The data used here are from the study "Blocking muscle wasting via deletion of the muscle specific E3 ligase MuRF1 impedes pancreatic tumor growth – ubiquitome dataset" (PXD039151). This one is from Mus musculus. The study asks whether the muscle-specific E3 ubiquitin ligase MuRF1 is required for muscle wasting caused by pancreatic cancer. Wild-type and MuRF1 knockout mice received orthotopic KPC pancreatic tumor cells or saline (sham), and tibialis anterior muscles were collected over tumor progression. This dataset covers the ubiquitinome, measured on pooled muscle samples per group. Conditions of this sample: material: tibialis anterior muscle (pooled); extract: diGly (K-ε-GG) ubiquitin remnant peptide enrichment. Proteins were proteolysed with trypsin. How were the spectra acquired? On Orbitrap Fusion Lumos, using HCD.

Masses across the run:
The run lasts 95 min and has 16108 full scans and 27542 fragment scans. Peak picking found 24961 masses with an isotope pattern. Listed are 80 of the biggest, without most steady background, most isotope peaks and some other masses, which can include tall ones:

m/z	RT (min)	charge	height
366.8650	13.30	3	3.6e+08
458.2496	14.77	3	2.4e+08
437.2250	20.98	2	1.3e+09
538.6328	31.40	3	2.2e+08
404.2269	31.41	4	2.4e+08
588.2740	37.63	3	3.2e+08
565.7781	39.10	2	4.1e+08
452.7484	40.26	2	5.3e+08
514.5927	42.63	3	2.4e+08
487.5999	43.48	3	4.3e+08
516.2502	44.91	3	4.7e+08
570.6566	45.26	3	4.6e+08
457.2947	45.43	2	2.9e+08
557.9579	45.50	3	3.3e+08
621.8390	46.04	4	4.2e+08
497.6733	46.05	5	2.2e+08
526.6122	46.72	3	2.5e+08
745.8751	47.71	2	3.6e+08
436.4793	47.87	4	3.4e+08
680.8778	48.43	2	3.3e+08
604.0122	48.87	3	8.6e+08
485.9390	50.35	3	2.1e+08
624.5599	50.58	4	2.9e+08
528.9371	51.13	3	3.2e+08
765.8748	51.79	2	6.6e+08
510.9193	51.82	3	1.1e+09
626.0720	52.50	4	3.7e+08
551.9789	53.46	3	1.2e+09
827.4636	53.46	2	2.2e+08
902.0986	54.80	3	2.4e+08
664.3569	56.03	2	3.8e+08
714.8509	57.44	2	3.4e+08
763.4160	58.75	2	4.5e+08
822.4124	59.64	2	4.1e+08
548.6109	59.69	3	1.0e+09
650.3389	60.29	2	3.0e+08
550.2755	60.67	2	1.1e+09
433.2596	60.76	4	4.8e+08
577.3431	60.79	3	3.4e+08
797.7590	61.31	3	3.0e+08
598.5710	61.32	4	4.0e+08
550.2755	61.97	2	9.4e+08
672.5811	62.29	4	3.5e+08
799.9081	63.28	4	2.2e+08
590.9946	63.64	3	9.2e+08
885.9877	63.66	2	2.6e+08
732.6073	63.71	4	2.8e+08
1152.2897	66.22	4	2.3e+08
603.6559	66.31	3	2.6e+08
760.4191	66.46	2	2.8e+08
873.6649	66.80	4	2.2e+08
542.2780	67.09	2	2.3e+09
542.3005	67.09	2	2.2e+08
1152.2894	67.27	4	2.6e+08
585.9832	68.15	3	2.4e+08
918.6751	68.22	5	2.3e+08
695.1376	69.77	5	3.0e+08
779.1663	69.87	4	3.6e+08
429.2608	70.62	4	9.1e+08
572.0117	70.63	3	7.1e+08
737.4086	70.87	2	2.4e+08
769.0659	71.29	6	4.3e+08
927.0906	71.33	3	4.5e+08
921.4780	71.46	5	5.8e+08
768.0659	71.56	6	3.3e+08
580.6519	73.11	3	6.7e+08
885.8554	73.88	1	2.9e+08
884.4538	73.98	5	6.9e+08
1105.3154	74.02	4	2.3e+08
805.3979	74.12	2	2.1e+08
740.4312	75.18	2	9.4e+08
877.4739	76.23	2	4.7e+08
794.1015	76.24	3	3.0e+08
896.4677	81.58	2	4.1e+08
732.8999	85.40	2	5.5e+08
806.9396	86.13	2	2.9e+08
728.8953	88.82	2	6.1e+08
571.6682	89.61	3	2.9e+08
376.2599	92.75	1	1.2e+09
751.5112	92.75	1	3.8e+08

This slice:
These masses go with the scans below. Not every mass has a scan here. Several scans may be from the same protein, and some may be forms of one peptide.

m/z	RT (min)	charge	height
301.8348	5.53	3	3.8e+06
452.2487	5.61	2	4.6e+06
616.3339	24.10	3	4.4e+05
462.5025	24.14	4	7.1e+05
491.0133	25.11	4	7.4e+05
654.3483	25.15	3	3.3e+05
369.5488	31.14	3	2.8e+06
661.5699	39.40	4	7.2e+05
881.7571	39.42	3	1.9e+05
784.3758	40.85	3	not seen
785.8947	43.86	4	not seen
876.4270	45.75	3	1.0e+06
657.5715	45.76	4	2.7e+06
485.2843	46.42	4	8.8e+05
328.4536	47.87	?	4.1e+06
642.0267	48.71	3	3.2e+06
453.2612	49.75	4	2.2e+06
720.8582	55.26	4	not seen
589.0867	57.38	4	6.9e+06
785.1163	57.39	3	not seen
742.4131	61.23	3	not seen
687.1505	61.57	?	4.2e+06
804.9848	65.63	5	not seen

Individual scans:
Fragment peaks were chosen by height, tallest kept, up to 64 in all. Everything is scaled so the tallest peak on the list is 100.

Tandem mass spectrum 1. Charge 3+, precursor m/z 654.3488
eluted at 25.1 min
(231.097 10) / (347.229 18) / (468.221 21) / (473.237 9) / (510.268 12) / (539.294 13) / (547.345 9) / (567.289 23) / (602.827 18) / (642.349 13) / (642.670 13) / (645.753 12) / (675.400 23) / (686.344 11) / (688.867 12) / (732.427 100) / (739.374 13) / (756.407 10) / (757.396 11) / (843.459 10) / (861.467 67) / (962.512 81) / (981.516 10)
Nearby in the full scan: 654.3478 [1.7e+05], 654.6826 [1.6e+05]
What each peak is:
347.23	y3 +TVK
547.35	y5 +TV
675.40	y7 +GA
732.43	y8 +G
861.47	y9 +E
962.51	y10 +T
602.83	y11^2 +K(gg)
688.87	y13^2 +TA
686.34	b6
757.40	b7 +A
843.46	y9-18
468.22	b4-18
567.29	b5-18
739.37	b7-18
981.52	b8-18
231.10	TE internal
473.24	K(gg)TE internal
Leading candidate: EGGK(gg)VTAK(gg)TEGGATVTVK, probability 90%
From: Myosin-4 (Myh4, Q5SX39)

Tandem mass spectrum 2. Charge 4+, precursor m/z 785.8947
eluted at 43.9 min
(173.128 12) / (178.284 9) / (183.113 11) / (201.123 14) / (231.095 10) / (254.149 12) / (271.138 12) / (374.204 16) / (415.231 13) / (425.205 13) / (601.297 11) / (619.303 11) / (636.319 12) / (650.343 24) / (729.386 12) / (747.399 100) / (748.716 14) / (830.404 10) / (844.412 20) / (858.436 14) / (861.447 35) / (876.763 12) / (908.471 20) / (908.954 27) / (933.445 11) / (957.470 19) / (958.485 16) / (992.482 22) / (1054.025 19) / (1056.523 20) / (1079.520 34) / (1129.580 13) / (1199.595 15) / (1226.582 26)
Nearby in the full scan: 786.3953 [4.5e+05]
What each peak is:
425.21	y3 +YDK
650.34	y5 +PK
747.40	y6 +P
374.20	y6^2
861.45	y7 +N
992.48	y8 +M
1079.52	y9 +S
1226.58	y10 +F
201.12	b2 +VT
858.44	b8
1129.58	b11 +ATV
844.41	b16^2
908.47	b17^2 +Q
729.39	y6-18
183.11	b2-18
254.15	b3-18
173.13	a2
231.10	TE internal
415.23	TAK(gg) internal
601.30	PPKYD internal
Leading candidate: VTAK(gg)TEGGATVTVKDDQVFSMNPPKYDK, probability 75%; or VTAKTEGGATVTVK(gg)DDQVFSMNPPKYDK, probability 15%
These differ only in where the modification sits.
From: Myosin-4 (Myh4, Q5SX39)

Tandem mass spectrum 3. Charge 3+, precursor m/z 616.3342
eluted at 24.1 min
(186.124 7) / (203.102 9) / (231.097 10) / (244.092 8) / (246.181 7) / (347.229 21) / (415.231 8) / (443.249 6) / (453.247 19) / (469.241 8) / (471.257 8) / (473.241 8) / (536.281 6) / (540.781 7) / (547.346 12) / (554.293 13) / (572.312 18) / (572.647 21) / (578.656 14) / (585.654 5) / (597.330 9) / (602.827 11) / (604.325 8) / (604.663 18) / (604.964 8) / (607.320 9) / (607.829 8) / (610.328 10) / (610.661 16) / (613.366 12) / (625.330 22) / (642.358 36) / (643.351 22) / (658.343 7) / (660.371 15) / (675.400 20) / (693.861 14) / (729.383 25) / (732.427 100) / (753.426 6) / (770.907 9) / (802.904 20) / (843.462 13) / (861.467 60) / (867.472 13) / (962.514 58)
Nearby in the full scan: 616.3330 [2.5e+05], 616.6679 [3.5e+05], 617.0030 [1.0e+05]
Compared with scan 1, this peptide measures about 114.04 Da lighter. Recurring here: that scan's y3, y5, y7, y8, y9, y10 and y11^2. Shifted by that mass: scan 1's b6 to 572.31.
What each peak is:
246.18	y2 +VK
347.23	y3 +T
547.35	y5 +TV
675.40	y7 +GA
732.43	y8 +G
861.47	y9 +E
962.51	y10 +T
602.83	y11^2 +K(gg)
244.09	b3 +EGG
471.26	b5 +KV
572.31	b6 +T
443.25	b8^2 +AK(gg)
843.46	y9-18
453.25	b5-18
554.29	b6-18
625.33	b7-18
867.47	b8-18
610.33	precursor-18^3
610.66	precursor-17^3
186.12	GK internal
203.10	TE-28 internal
231.10	TE internal
415.23	TAK(gg) internal
Leading candidate: EGGKVTAK(gg)TEGGATVTVK, probability 99%
From: Myosin-4 (Myh4, Q5SX39)

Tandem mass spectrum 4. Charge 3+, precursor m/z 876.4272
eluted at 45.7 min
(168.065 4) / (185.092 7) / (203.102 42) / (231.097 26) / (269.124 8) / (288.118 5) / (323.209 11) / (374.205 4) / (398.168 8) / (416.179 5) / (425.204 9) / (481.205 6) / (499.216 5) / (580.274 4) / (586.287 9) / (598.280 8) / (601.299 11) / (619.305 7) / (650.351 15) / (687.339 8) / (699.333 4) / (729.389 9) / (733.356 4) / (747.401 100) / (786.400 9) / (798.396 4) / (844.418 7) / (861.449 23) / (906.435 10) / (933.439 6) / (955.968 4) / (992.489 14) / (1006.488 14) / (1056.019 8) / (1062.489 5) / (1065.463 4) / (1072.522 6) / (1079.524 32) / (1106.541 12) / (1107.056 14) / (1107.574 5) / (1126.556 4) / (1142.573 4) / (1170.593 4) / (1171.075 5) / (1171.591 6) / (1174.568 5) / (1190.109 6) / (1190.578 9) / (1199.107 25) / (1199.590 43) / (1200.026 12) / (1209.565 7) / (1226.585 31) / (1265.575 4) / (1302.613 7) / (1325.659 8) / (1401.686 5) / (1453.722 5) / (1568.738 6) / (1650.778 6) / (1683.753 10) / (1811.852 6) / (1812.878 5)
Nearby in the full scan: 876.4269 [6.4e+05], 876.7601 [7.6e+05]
What each peak is:
425.20	y3 +YDK
650.35	y5 +PK
747.40	y6 +P
374.21	y6^2
861.45	y7 +N
992.49	y8 +M
1079.52	y9 +S
1226.59	y10 +F
1325.66	y11 +V
1453.72	y12 +Q
1568.74	y13 +D
1683.75	y14 +D
1811.85	y15 +K
906.44	y15^2
955.97	y16^2 +V
1006.49	y17^2 +T
1056.02	y18^2 +V
1106.54	y19^2 +T
1170.59	y21^2 +GA
1199.11	y22^2 +G
231.10	b2 +TE
288.12	b3 +G
416.18	b5 +GA
1174.57	b12
1302.61	b13 +Q
1401.69	b14 +V
729.39	y6-18
844.42	y7-17
1062.49	y9-17
1209.57	y10-17
1190.58	y22-17^2
398.17	b5-18
499.22	b6-18
598.28	b7-18
699.33	b8-18
798.40	b9-18
203.10	a2
323.21	PPK internal
601.30	PPKYD internal
Leading candidate: TEGGATVTVKDDQVFSMNPPKYDK, probability 99%
From: Myosin-4 (Myh4, Q5SX39)

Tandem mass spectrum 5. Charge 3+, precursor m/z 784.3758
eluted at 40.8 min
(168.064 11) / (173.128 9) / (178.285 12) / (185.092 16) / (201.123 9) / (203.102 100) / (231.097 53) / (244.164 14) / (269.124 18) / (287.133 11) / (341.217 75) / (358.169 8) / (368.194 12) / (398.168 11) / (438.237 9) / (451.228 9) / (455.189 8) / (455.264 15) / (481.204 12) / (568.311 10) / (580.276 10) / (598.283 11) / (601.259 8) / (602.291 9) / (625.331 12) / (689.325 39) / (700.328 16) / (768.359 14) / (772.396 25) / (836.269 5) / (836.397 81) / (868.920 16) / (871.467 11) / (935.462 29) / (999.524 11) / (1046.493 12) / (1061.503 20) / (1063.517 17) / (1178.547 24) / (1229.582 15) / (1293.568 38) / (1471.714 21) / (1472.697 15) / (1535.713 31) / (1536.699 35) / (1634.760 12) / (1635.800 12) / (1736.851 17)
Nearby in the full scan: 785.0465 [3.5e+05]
Compared with scan 4, this peptide measures about 276.15 Da lighter. Recurring here: scan 4's b2. Shifted by that mass, divided by the ion's charge: that scan's y15 to 1535.71 (y12 here), y15^2 to 768.36 (y12^2 here).
What each peak is:
244.16	y2 +PK
341.22	y3 +P
455.26	y4 +N
602.29	y5 +M(ox)
689.33	y6 +S
836.40	y7 +F
935.46	y8 +V
1063.52	y9 +Q
1178.55	y10 +D
1293.57	y11 +D
1535.71	y12 +K(gg)
768.36	y12^2
1634.76	y13 +V
231.10	b2 +TE
438.24	y4-17
625.33	y6-64
772.40	y7-64
871.47	y8-64
999.52	y9-64
1046.49	y9-17
1229.58	y11-64
1471.71	y12-64
398.17	b5-18
598.28	b7-18
203.10	a2
173.13	TV-28 internal
201.12	TV internal
287.13	GGAT internal
358.17	K(gg)D internal
601.26	K(gg)DDQ internal
Leading candidate: TEGGATVTVK(gg)DDQVFSM(ox)NPPK, probability 99%
From: Myosin-4 (Myh4, Q5SX39)

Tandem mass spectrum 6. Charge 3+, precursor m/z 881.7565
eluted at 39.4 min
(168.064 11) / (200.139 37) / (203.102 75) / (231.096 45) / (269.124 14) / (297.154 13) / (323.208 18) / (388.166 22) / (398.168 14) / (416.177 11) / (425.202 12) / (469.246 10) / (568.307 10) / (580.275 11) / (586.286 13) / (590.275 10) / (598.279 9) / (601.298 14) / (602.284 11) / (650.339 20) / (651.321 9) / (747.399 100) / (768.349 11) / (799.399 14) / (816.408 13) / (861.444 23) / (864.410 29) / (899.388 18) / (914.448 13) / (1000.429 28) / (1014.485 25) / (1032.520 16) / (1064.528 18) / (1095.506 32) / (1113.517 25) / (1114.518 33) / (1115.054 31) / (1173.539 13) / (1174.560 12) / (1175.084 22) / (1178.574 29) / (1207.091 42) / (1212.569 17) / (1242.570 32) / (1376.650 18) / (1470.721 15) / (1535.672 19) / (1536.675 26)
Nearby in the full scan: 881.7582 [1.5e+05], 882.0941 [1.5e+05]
Relative to scan 4, this peptide measures about 15.99 Da heavier. The peaks in common include that scan's b2, b5, b12, y3, y5, y6 and y7. Moved by the same mass, divided by the ion's charge: scan 4's y9 to 1095.51, y10 to 1242.57, y17^2 to 1014.49, y21^2 to 1178.57, y22^2 to 1207.09.
What each peak is:
425.20	y3 +YDK
650.34	y5 +PK
747.40	y6 +P
861.44	y7 +N
1095.51	y9 +SM(ox)
1242.57	y10 +F
1014.49	y17^2
1178.57	y21^2
1207.09	y22^2 +G
231.10	b2 +TE
416.18	b5 +GGA
816.41	b9
1174.56	b12 +KDD
1175.08	y22-64^2
398.17	b5-18
598.28	b7-18
203.10	a2
323.21	PPK internal
601.30	PPKYD internal
Leading candidate: TEGGATVTVKDDQVFSM(ox)NPPKYDK, probability 99%
From: Myosin-4 (Myh4, Q5SX39)

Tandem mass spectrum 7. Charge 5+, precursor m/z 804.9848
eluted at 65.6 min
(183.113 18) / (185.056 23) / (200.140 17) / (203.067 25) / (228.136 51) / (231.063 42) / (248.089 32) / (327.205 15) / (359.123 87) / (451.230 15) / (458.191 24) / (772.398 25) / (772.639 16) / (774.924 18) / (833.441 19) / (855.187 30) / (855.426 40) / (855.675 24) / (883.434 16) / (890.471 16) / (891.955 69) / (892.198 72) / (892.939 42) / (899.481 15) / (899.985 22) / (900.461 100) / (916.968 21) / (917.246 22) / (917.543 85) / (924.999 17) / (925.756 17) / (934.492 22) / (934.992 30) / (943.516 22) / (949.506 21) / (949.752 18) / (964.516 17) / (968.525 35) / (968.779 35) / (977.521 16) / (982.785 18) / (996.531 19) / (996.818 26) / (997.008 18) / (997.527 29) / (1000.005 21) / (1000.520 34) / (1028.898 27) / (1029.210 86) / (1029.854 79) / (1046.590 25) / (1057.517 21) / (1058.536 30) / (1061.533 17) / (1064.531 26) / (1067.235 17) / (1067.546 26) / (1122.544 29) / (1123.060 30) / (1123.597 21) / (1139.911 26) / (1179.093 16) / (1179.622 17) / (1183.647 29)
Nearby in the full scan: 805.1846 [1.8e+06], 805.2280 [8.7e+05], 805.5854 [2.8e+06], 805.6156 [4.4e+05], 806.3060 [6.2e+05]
What each peak is:
917.54	y8
1046.59	y9 +E
1183.65	y10 +H
833.44	y14^2
934.49	y16^2 +AM
1000.01	y17^2 +M
1057.52	y18^2 +D
231.06	b2 +DD
359.12	b3 +Q
458.19	b4 +V
203.07	a2
934.99	y16^2+i
Leading candidate: DDQVFSMNPPKYDKIEDMAMMTHLHEPAVLYNLK, probability 90%
From: Myosin-4 (Myh4, Q5SX39)

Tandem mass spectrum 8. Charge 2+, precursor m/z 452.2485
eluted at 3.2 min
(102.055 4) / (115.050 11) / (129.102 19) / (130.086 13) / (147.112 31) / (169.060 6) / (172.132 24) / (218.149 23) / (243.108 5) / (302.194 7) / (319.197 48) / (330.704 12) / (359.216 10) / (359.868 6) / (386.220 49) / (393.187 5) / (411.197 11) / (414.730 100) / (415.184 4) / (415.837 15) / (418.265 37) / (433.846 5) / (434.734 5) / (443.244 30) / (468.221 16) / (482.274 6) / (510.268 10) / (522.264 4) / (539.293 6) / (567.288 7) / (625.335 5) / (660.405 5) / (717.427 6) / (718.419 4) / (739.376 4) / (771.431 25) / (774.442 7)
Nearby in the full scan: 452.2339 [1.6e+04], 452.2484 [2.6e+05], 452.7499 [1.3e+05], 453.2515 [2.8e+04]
What each peak is:
147.11	y1 +K
218.15	y2 +A
319.20	y3 +T
418.27	y4 +V
660.41	y5 +K(gg)
330.70	y5^2
717.43	y6 +G
359.22	y6^2
774.44	y7 +G
129.10	y1-18
130.09	y1-17
169.06	b2-18
468.22	b4-18
567.29	b5-18
739.38	b7-18
102.06	a1
443.24	precursor-18^2
115.05	GG internal
Leading candidate: EGGK(gg)VTAK, probability 99%
From: Myosin-4 (Myh4, Q5SX39) (or a close relative)

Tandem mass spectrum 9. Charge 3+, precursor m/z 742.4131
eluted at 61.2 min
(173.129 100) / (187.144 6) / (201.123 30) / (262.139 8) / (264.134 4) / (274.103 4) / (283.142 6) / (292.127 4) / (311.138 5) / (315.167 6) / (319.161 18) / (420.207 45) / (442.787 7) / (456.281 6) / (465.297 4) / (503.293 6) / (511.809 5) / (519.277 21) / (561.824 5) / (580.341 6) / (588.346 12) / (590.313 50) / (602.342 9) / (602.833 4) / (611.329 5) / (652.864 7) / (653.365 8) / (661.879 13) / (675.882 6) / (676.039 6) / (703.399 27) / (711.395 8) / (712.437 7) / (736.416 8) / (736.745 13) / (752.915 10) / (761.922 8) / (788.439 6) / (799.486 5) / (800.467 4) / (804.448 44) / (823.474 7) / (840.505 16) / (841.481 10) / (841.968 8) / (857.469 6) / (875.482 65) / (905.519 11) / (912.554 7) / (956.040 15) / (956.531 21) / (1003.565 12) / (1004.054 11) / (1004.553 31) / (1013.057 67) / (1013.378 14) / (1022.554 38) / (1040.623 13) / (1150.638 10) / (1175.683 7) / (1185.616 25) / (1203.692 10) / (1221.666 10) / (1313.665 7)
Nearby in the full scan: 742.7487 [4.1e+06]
What each peak is:
262.14	y2 +DK
319.16	y3 +G
420.21	y4 +T
519.28	y5 +V
590.31	y6 +A
703.40	y7 +I
804.45	y8 +T
875.48	y9 +A
1022.55	y10 +F
1185.62	y11 +Y
1313.67	y12 +Q
905.52	y16^2
956.04	y17^2 +T
1013.06	y18^2 +N
201.12	b2 +TV
315.17	b3 +N
799.49	b7
912.55	b8 +I
1040.62	b9 +Q
1203.69	b10 +Y
602.34	b10^2
675.88	b11^2 +F
711.40	b12^2 +A
761.92	b13^2 +T
857.47	y9-18
1004.55	y10-18
1004.05	y18-18^2
511.81	b9-18^2
752.92	b13-18^2
173.13	a2
1175.68	a10
736.42	precursor-18^3
736.75	precursor-17^3
264.13	QY-28 internal
274.10	TGD internal
283.14	YF-28 internal
292.13	QY internal
311.14	YF internal
Leading candidate: TVNTKRVIQYFATIAVTGDK, probability 99%
From: Myosin-4 (Myh4, Q5SX39) (or a close relative)

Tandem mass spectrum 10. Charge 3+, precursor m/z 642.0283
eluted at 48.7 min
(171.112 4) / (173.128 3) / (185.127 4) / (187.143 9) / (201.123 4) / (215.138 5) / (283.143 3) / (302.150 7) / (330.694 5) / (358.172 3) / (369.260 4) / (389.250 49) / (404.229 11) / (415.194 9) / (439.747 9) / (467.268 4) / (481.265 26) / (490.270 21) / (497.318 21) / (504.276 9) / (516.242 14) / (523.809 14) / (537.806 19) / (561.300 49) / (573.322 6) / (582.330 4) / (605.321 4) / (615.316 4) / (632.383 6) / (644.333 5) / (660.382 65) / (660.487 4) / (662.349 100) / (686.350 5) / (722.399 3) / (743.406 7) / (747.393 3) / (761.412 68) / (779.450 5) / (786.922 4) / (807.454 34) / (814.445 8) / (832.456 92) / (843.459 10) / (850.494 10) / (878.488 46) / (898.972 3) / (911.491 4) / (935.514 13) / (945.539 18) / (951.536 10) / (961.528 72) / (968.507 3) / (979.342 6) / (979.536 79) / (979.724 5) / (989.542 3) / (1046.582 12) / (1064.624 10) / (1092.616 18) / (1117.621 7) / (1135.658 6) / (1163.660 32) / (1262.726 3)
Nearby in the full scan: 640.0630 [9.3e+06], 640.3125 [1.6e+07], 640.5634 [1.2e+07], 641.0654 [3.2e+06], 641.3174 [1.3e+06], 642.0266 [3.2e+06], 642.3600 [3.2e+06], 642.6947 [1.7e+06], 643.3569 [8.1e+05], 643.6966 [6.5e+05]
What each peak is:
389.25	y2 +K(gg)K
504.28	y3 +D
561.30	y4 +G
662.35	y5 +T
761.41	y6 +V
832.46	y7 +A
945.54	y8 +I
1046.58	y9 +T
1117.62	y10 +A
369.26	b3 +RVI
497.32	b4 +Q
660.38	b5 +Y
330.69	b5^2
807.45	b6 +F
404.23	b6^2
878.49	b7 +A
439.75	b7^2
979.54	b8 +T
490.27	b8^2
1092.62	b9 +I
1163.66	b10 +A
582.33	b10^2
1262.73	b11 +V
644.33	y5-18
743.41	y6-18
814.45	y7-18
961.53	b8-18
481.27	b8-18^2
537.81	b9-18^2
573.32	b10-18^2
632.38	a5
779.45	a6
850.49	a7
951.54	a8
1064.62	a9
1135.66	a10
171.11	AV internal
173.13	VT-28 internal
185.13	IA internal
187.14	TI-28 internal
201.12	VT internal
215.14	TI internal
358.17	DK(gg) internal
415.19	GDK(gg) internal
516.24	TGDK(gg) internal
Leading candidate: RVIQYFATIAVTGDK(gg)K, probability 98%
From: Myosin-4 (Myh4, Q5SX39) (or a close relative)

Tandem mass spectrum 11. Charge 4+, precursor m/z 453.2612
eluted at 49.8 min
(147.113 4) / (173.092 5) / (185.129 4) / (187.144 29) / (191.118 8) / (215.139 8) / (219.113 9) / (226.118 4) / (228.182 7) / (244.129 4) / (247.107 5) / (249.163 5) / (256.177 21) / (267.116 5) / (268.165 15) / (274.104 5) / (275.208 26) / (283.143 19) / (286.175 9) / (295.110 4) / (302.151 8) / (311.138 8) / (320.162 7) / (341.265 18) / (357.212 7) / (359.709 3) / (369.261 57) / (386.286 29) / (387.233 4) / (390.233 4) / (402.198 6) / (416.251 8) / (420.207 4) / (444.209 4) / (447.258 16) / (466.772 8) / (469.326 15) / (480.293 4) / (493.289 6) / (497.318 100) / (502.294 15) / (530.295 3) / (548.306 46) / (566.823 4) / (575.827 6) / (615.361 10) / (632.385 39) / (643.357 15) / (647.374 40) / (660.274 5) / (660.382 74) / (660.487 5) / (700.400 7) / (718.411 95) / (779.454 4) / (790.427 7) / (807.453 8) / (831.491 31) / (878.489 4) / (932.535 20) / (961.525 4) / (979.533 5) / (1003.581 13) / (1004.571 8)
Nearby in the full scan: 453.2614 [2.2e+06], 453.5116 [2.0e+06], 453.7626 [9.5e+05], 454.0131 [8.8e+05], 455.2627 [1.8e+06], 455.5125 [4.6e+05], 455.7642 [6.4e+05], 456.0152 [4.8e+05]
Relative to scan 10, this peptide measures about 114.05 Da lighter. Recurring here: that scan's b3, b4, b5, b6, b7 and b8. Shifted by that mass: scan 10's y2 to 275.21, y3 to 390.23, y4 to 447.26, y5 to 548.31, y6 to 647.37.
What each peak is:
147.11	y1 +K
275.21	y2 +K
390.23	y3 +D
447.26	y4 +G
548.31	y5 +T
647.37	y6 +V
718.41	y7 +A
359.71	y7^2
831.49	y8 +I
416.25	y8^2
932.54	y9 +T
466.77	y9^2
1003.58	y10 +A
502.29	y10^2
575.83	y11^2 +F
256.18	b2 +RV
369.26	b3 +I
497.32	b4 +Q
249.16	b4^2
660.38	b5 +Y
807.45	b6 +F
878.49	b7 +A
979.53	b8 +T
530.30	y5-18
700.40	y7-18
493.29	y10-18^2
566.82	y11-18^2
480.29	b4-17
643.36	b5-17
790.43	b6-17
961.53	b8-18
228.18	a2
341.27	a3
469.33	a4
632.39	a5
779.45	a6
173.09	AT internal
185.13	IA internal
187.14	TI-28 internal
191.12	FA-28 internal
215.14	TI internal
219.11	FA internal
244.13	DK internal
268.17	ATI-18 internal
274.10	TGD internal
283.14	YF-28 internal
286.18	ATI internal
302.15	FAT-18 internal
311.14	YF internal
320.16	FAT internal
357.21	ATIA internal
402.20	TGDK internal
Leading candidate: RVIQYFATIAVTGDKK, probability 99%
From: Myosin-4 (Myh4, Q5SX39) (or a close relative)

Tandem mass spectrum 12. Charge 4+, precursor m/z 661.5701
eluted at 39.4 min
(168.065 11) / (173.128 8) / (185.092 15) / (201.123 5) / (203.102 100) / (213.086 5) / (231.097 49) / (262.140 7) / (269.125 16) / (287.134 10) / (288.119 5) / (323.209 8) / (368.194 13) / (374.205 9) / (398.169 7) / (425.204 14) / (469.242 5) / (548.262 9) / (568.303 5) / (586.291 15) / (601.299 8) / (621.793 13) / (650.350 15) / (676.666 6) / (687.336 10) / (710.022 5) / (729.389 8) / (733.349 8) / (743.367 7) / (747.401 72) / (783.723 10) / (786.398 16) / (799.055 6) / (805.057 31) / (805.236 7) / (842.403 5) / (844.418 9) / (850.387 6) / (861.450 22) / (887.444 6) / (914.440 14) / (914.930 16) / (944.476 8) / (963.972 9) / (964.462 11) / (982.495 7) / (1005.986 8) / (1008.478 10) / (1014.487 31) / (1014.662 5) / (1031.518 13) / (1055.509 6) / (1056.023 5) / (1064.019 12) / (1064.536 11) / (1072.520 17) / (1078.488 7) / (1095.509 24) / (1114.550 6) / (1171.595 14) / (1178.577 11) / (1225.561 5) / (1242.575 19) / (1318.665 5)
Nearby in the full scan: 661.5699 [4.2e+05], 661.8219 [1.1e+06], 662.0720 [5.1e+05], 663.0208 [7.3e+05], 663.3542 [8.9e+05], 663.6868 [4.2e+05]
Same neutral mass as scan 6, at another charge and at about the same time. The peaks in common include scan 6's y3, y5, y6, y7, y9, y10, y17^2 and y21^2.
What each peak is:
262.14	y2 +DK
425.20	y3 +Y
650.35	y5 +PK
747.40	y6 +P
374.21	y6^2
861.45	y7 +N
1008.48	y8 +M(ox)
1095.51	y9 +S
548.26	y9^2
1242.58	y10 +F
621.79	y10^2
850.39	y14^2
914.44	y15^2 +K
963.97	y16^2 +V
1014.49	y17^2 +T
676.67	y17^3
1064.02	y18^2 +V
1114.55	y19^2 +T
743.37	y19^3
1178.58	y21^2 +GA
805.06	y22^3 +G
231.10	b2 +TE
288.12	b3 +G
729.39	y6-18
844.42	y7-17
944.48	y8-64
1031.52	y9-64
1078.49	y9-17
1225.56	y10-17
982.50	y17-64^2
1005.99	y17-17^2
1055.51	y18-17^2
213.09	b2-18
398.17	b5-18
203.10	a2
173.13	TV-28 internal
201.12	TV internal
287.13	GGAT internal
323.21	PPK internal
601.30	PPKYD internal
Leading candidate: TEGGATVTVKDDQVFSM(ox)NPPKYDK, probability 99%
From: Myosin-4 (Myh4, Q5SX39)

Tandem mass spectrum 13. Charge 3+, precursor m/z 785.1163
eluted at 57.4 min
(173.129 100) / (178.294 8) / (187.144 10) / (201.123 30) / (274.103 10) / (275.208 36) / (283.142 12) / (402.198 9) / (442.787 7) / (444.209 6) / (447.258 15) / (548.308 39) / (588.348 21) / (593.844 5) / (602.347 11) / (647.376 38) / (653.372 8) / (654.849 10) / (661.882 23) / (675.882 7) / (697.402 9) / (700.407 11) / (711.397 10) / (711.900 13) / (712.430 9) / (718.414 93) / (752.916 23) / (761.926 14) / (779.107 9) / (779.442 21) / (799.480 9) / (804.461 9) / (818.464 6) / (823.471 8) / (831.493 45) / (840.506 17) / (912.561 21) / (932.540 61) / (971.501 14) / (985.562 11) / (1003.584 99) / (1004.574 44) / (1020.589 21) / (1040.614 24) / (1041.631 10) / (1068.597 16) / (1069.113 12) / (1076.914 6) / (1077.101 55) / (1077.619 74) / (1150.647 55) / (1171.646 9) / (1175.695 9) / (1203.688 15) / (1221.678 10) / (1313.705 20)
Relative to scan 9, the neutral mass is about 128.11 Da heavier. Shared peaks include scan 9's b7, b8, b9, b10, b10^2, b11^2, b12^2 and b13^2. Moved by the same mass: that scan's y4 to 548.31 (y5 here), y5 to 647.38 (y6 here), y6 to 718.41 (y7 here), y7 to 831.49 (y8 here), y8 to 932.54 (y9 here).
What each peak is:
275.21	y2 +KK
447.26	y4 +GD
548.31	y5 +T
647.38	y6 +V
718.41	y7 +A
831.49	y8 +I
932.54	y9 +T
1003.58	y10 +A
1150.65	y11 +F
1313.71	y12 +Y
1077.10	y19^2
201.12	b2 +TV
700.41	b6
799.48	b7 +V
912.56	b8 +I
1040.61	b9 +Q
1203.69	b10 +Y
602.35	b10^2
675.88	b11^2 +F
711.40	b12^2 +A
761.93	b13^2 +T
818.46	b14^2 +I
985.56	y10-18
1068.60	y19-17^2
593.84	b10-17^2
752.92	b13-18^2
173.13	a2
1175.70	a10
779.11	precursor-18^3
779.44	precursor-17^3
274.10	TGD internal
402.20	TGDK internal
711.90	b12^2+i
Leading candidate: TVNTKRVIQYFATIAVTGDKK, probability 99%
From: Myosin-4 (Myh4, Q5SX39) (or a close relative)

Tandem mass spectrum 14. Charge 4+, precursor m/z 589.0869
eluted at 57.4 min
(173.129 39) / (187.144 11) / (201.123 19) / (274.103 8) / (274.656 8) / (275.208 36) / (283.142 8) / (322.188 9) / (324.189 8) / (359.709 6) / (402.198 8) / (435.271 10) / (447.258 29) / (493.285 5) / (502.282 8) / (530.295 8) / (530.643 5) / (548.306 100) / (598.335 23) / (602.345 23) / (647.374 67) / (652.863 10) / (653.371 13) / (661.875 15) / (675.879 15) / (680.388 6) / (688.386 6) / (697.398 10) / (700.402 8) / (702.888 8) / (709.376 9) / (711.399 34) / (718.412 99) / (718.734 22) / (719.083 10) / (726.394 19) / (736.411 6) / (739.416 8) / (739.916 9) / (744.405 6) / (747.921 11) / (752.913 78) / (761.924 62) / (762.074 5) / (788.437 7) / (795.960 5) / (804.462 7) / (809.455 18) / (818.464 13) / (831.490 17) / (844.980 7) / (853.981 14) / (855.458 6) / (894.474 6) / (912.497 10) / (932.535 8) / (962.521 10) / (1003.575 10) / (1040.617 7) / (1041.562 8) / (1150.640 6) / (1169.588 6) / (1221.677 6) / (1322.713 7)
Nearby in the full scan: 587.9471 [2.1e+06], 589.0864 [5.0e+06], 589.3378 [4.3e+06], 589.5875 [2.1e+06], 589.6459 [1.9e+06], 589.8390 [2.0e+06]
Same neutral mass as scan 13, at another charge and at about the same time. The peaks in common include scan 13's y4, y5, y6, y7, y8, y9, y10 and y11.
What each peak is:
275.21	y2 +KK
447.26	y4 +GD
548.31	y5 +T
274.66	y5^2
647.37	y6 +V
324.19	y6^2
718.41	y7 +A
359.71	y7^2
831.49	y8 +I
932.54	y9 +T
1003.58	y10 +A
1150.64	y11 +F
680.39	y18^3
201.12	b2 +TV
700.40	b6
1040.62	b9 +VIQ
602.35	b10^2 +Y
675.88	b11^2 +F
711.40	b12^2 +A
761.92	b13^2 +T
818.46	b14^2 +I
853.98	b15^2 +A
736.41	b20^3
530.30	y5-18
493.29	y10-18^2
702.89	b12-17^2
752.91	b13-18^2
809.46	b14-18^2
844.98	b15-18^2
173.13	a2
274.10	TGD internal
402.20	TGDK internal
Leading candidate: TVNTKRVIQYFATIAVTGDKK, probability 99%
From: Myosin-4 (Myh4, Q5SX39) (or a close relative)
Probably mixed in: FVVHGLTTGEQYIFR, charge 3, m/z 589.65; its peaks: y2 322.19, y3 435.27, y4 598.34, y5 726.39, b9 912.50, b11 1169.59

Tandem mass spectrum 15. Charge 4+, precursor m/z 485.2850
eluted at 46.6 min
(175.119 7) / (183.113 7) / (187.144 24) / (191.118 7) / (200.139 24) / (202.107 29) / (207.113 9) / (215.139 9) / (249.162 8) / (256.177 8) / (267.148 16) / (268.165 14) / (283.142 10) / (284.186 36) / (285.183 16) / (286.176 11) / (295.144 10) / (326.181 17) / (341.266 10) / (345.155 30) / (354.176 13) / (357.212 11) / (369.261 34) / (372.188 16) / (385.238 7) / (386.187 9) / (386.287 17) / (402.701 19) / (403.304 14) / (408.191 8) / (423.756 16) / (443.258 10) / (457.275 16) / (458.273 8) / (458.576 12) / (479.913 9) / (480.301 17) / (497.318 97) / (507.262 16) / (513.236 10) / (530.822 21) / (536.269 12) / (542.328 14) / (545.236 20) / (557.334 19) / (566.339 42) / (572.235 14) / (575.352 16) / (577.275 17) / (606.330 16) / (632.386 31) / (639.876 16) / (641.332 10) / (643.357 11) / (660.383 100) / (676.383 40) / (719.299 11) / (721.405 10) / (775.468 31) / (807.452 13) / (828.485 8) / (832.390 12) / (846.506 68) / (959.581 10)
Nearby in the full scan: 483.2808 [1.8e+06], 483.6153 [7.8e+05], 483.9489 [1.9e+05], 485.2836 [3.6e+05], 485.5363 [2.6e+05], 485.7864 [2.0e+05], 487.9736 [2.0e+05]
Compared with scan 11, the neutral mass is about 128.10 Da heavier. The peaks in common include scan 11's b2, b3, b4, b4^2, b5 and b6. Moved by the same mass, divided by the ion's charge: that scan's y2 to 403.30 (y3 here), y4 to 575.35 (y5 here), y6 to 775.47 (y7 here), y7 to 846.51 (y8 here), y7^2 to 423.76 (y8^2 here).
What each peak is:
403.30	y3 +KKK
575.35	y5 +GD
775.47	y7 +VT
846.51	y8 +A
423.76	y8^2
959.58	y9 +I
480.30	y9^2
530.82	y10^2 +T
566.34	y11^2 +A
639.88	y12^2 +F
721.41	y13^2 +Y
256.18	b2 +RV
369.26	b3 +I
497.32	b4 +Q
249.16	b4^2
660.38	b5 +Y
807.45	b6 +F
643.36	b5-17
341.27	a3
632.39	a5
187.14	TI-28 internal
215.14	TI internal
268.17	ATI-18 internal
286.18	ATI internal
357.21	ATIA internal
Leading candidate: RVIQYFATIAVTGDKKK, probability 99%
From: Myosin-4 (Myh4, Q5SX39) (or a close relative)

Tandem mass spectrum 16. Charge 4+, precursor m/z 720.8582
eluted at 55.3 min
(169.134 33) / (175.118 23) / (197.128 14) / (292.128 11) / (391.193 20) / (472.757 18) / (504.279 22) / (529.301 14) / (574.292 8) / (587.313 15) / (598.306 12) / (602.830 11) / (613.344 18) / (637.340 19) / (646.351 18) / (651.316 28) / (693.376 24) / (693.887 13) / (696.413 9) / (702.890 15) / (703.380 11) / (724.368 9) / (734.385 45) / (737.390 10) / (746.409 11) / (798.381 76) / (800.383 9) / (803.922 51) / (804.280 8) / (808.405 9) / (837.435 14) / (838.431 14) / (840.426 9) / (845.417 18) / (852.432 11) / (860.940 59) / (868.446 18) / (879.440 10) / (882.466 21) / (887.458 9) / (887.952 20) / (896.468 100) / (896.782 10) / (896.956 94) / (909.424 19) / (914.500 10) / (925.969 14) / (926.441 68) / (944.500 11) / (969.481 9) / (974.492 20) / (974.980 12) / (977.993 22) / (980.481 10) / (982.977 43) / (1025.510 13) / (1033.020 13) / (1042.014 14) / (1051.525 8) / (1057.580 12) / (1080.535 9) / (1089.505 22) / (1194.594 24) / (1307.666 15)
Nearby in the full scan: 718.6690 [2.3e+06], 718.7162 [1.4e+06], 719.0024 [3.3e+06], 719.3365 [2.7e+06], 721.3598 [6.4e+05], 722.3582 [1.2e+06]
What each peak is:
175.12	y1 +R
391.19	y3 +TD
504.28	y4 +L
651.32	y5 +M(ox)
798.38	y6 +F
926.44	y7 +Q
1089.51	y8 +Y
613.34	b5
944.50	b8 +PPH
472.76	b8^2
1057.58	b9 +I
529.30	b9^2
602.83	b10^2 +F
646.35	b11^2 +S
702.89	b12^2 +I
746.41	b13^2 +S
803.92	b14^2 +D
860.94	b15^2 +N
574.29	b15^3
896.47	b16^2 +A
977.99	b17^2 +Y
1042.01	b18^2 +Q
587.31	y5-64
734.39	y6-64
909.42	y7-17
1025.51	y8-64
693.38	b6-17
637.34	b11-18^2
693.89	b12-18^2
737.39	b13-18^2
852.43	b15-17^2
887.46	b16-18^2
887.95	b16-17^2
969.48	b17-17^2
1033.02	b18-18^2
292.13	YQ internal
Leading candidate: KRQEAPPHIFSISDNAYQFM(ox)LTDR, probability 99%
From: Myosin-4 (Myh4, Q5SX39) (or a close relative)

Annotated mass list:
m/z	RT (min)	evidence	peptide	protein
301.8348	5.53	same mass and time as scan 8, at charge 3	EGGK(gg)VTAK	Myh4 (or a close relative)
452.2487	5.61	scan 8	EGGK(gg)VTAK	Myh4 (or a close relative)
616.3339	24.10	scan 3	EGGKVTAK(gg)TEGGATVTVK	Myh4
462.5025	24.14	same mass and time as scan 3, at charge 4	EGGKVTAK(gg)TEGGATVTVK	Myh4
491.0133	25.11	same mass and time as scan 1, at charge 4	EGGK(gg)VTAK(gg)TEGGATVTVK	Myh4
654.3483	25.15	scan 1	EGGK(gg)VTAK(gg)TEGGATVTVK	Myh4
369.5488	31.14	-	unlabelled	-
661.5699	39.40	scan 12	TEGGATVTVKDDQVFSM(ox)NPPKYDK	Myh4
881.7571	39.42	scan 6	TEGGATVTVKDDQVFSM(ox)NPPKYDK	Myh4
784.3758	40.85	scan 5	TEGGATVTVK(gg)DDQVFSM(ox)NPPK	Myh4
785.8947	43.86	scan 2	VTAK(gg)TEGGATVTVKDDQVFSMNPPKYDK (site uncertain)	Myh4
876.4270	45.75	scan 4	TEGGATVTVKDDQVFSMNPPKYDK	Myh4
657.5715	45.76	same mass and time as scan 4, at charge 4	TEGGATVTVKDDQVFSMNPPKYDK	Myh4
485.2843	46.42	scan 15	RVIQYFATIAVTGDKKK	Myh4 (or a close relative)
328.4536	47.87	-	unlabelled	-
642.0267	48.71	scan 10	RVIQYFATIAVTGDK(gg)K	Myh4 (or a close relative)
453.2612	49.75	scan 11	RVIQYFATIAVTGDKK	Myh4 (or a close relative)
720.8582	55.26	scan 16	KRQEAPPHIFSISDNAYQFM(ox)LTDR	Myh4 (or a close relative)
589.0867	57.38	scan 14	TVNTKRVIQYFATIAVTGDKK	Myh4 (or a close relative)
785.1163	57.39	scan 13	TVNTKRVIQYFATIAVTGDKK	Myh4 (or a close relative)
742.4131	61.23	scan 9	TVNTKRVIQYFATIAVTGDK	Myh4 (or a close relative)
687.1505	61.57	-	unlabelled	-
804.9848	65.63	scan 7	DDQVFSMNPPKYDKIEDMAMMTHLHEPAVLYNLK	Myh4

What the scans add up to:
- Scans 1, 2, 3, 4, 5, 6, 7, 8, 9, 10, 11, 12, 13, 14, 15 and 16: 11 peptides of Myosin-4 (Myh4, Q5SX39). These scans cover residues 56-107, 147-170 and 186-207 of its 1939 residues. 6 of the peptides could also come from a close relative.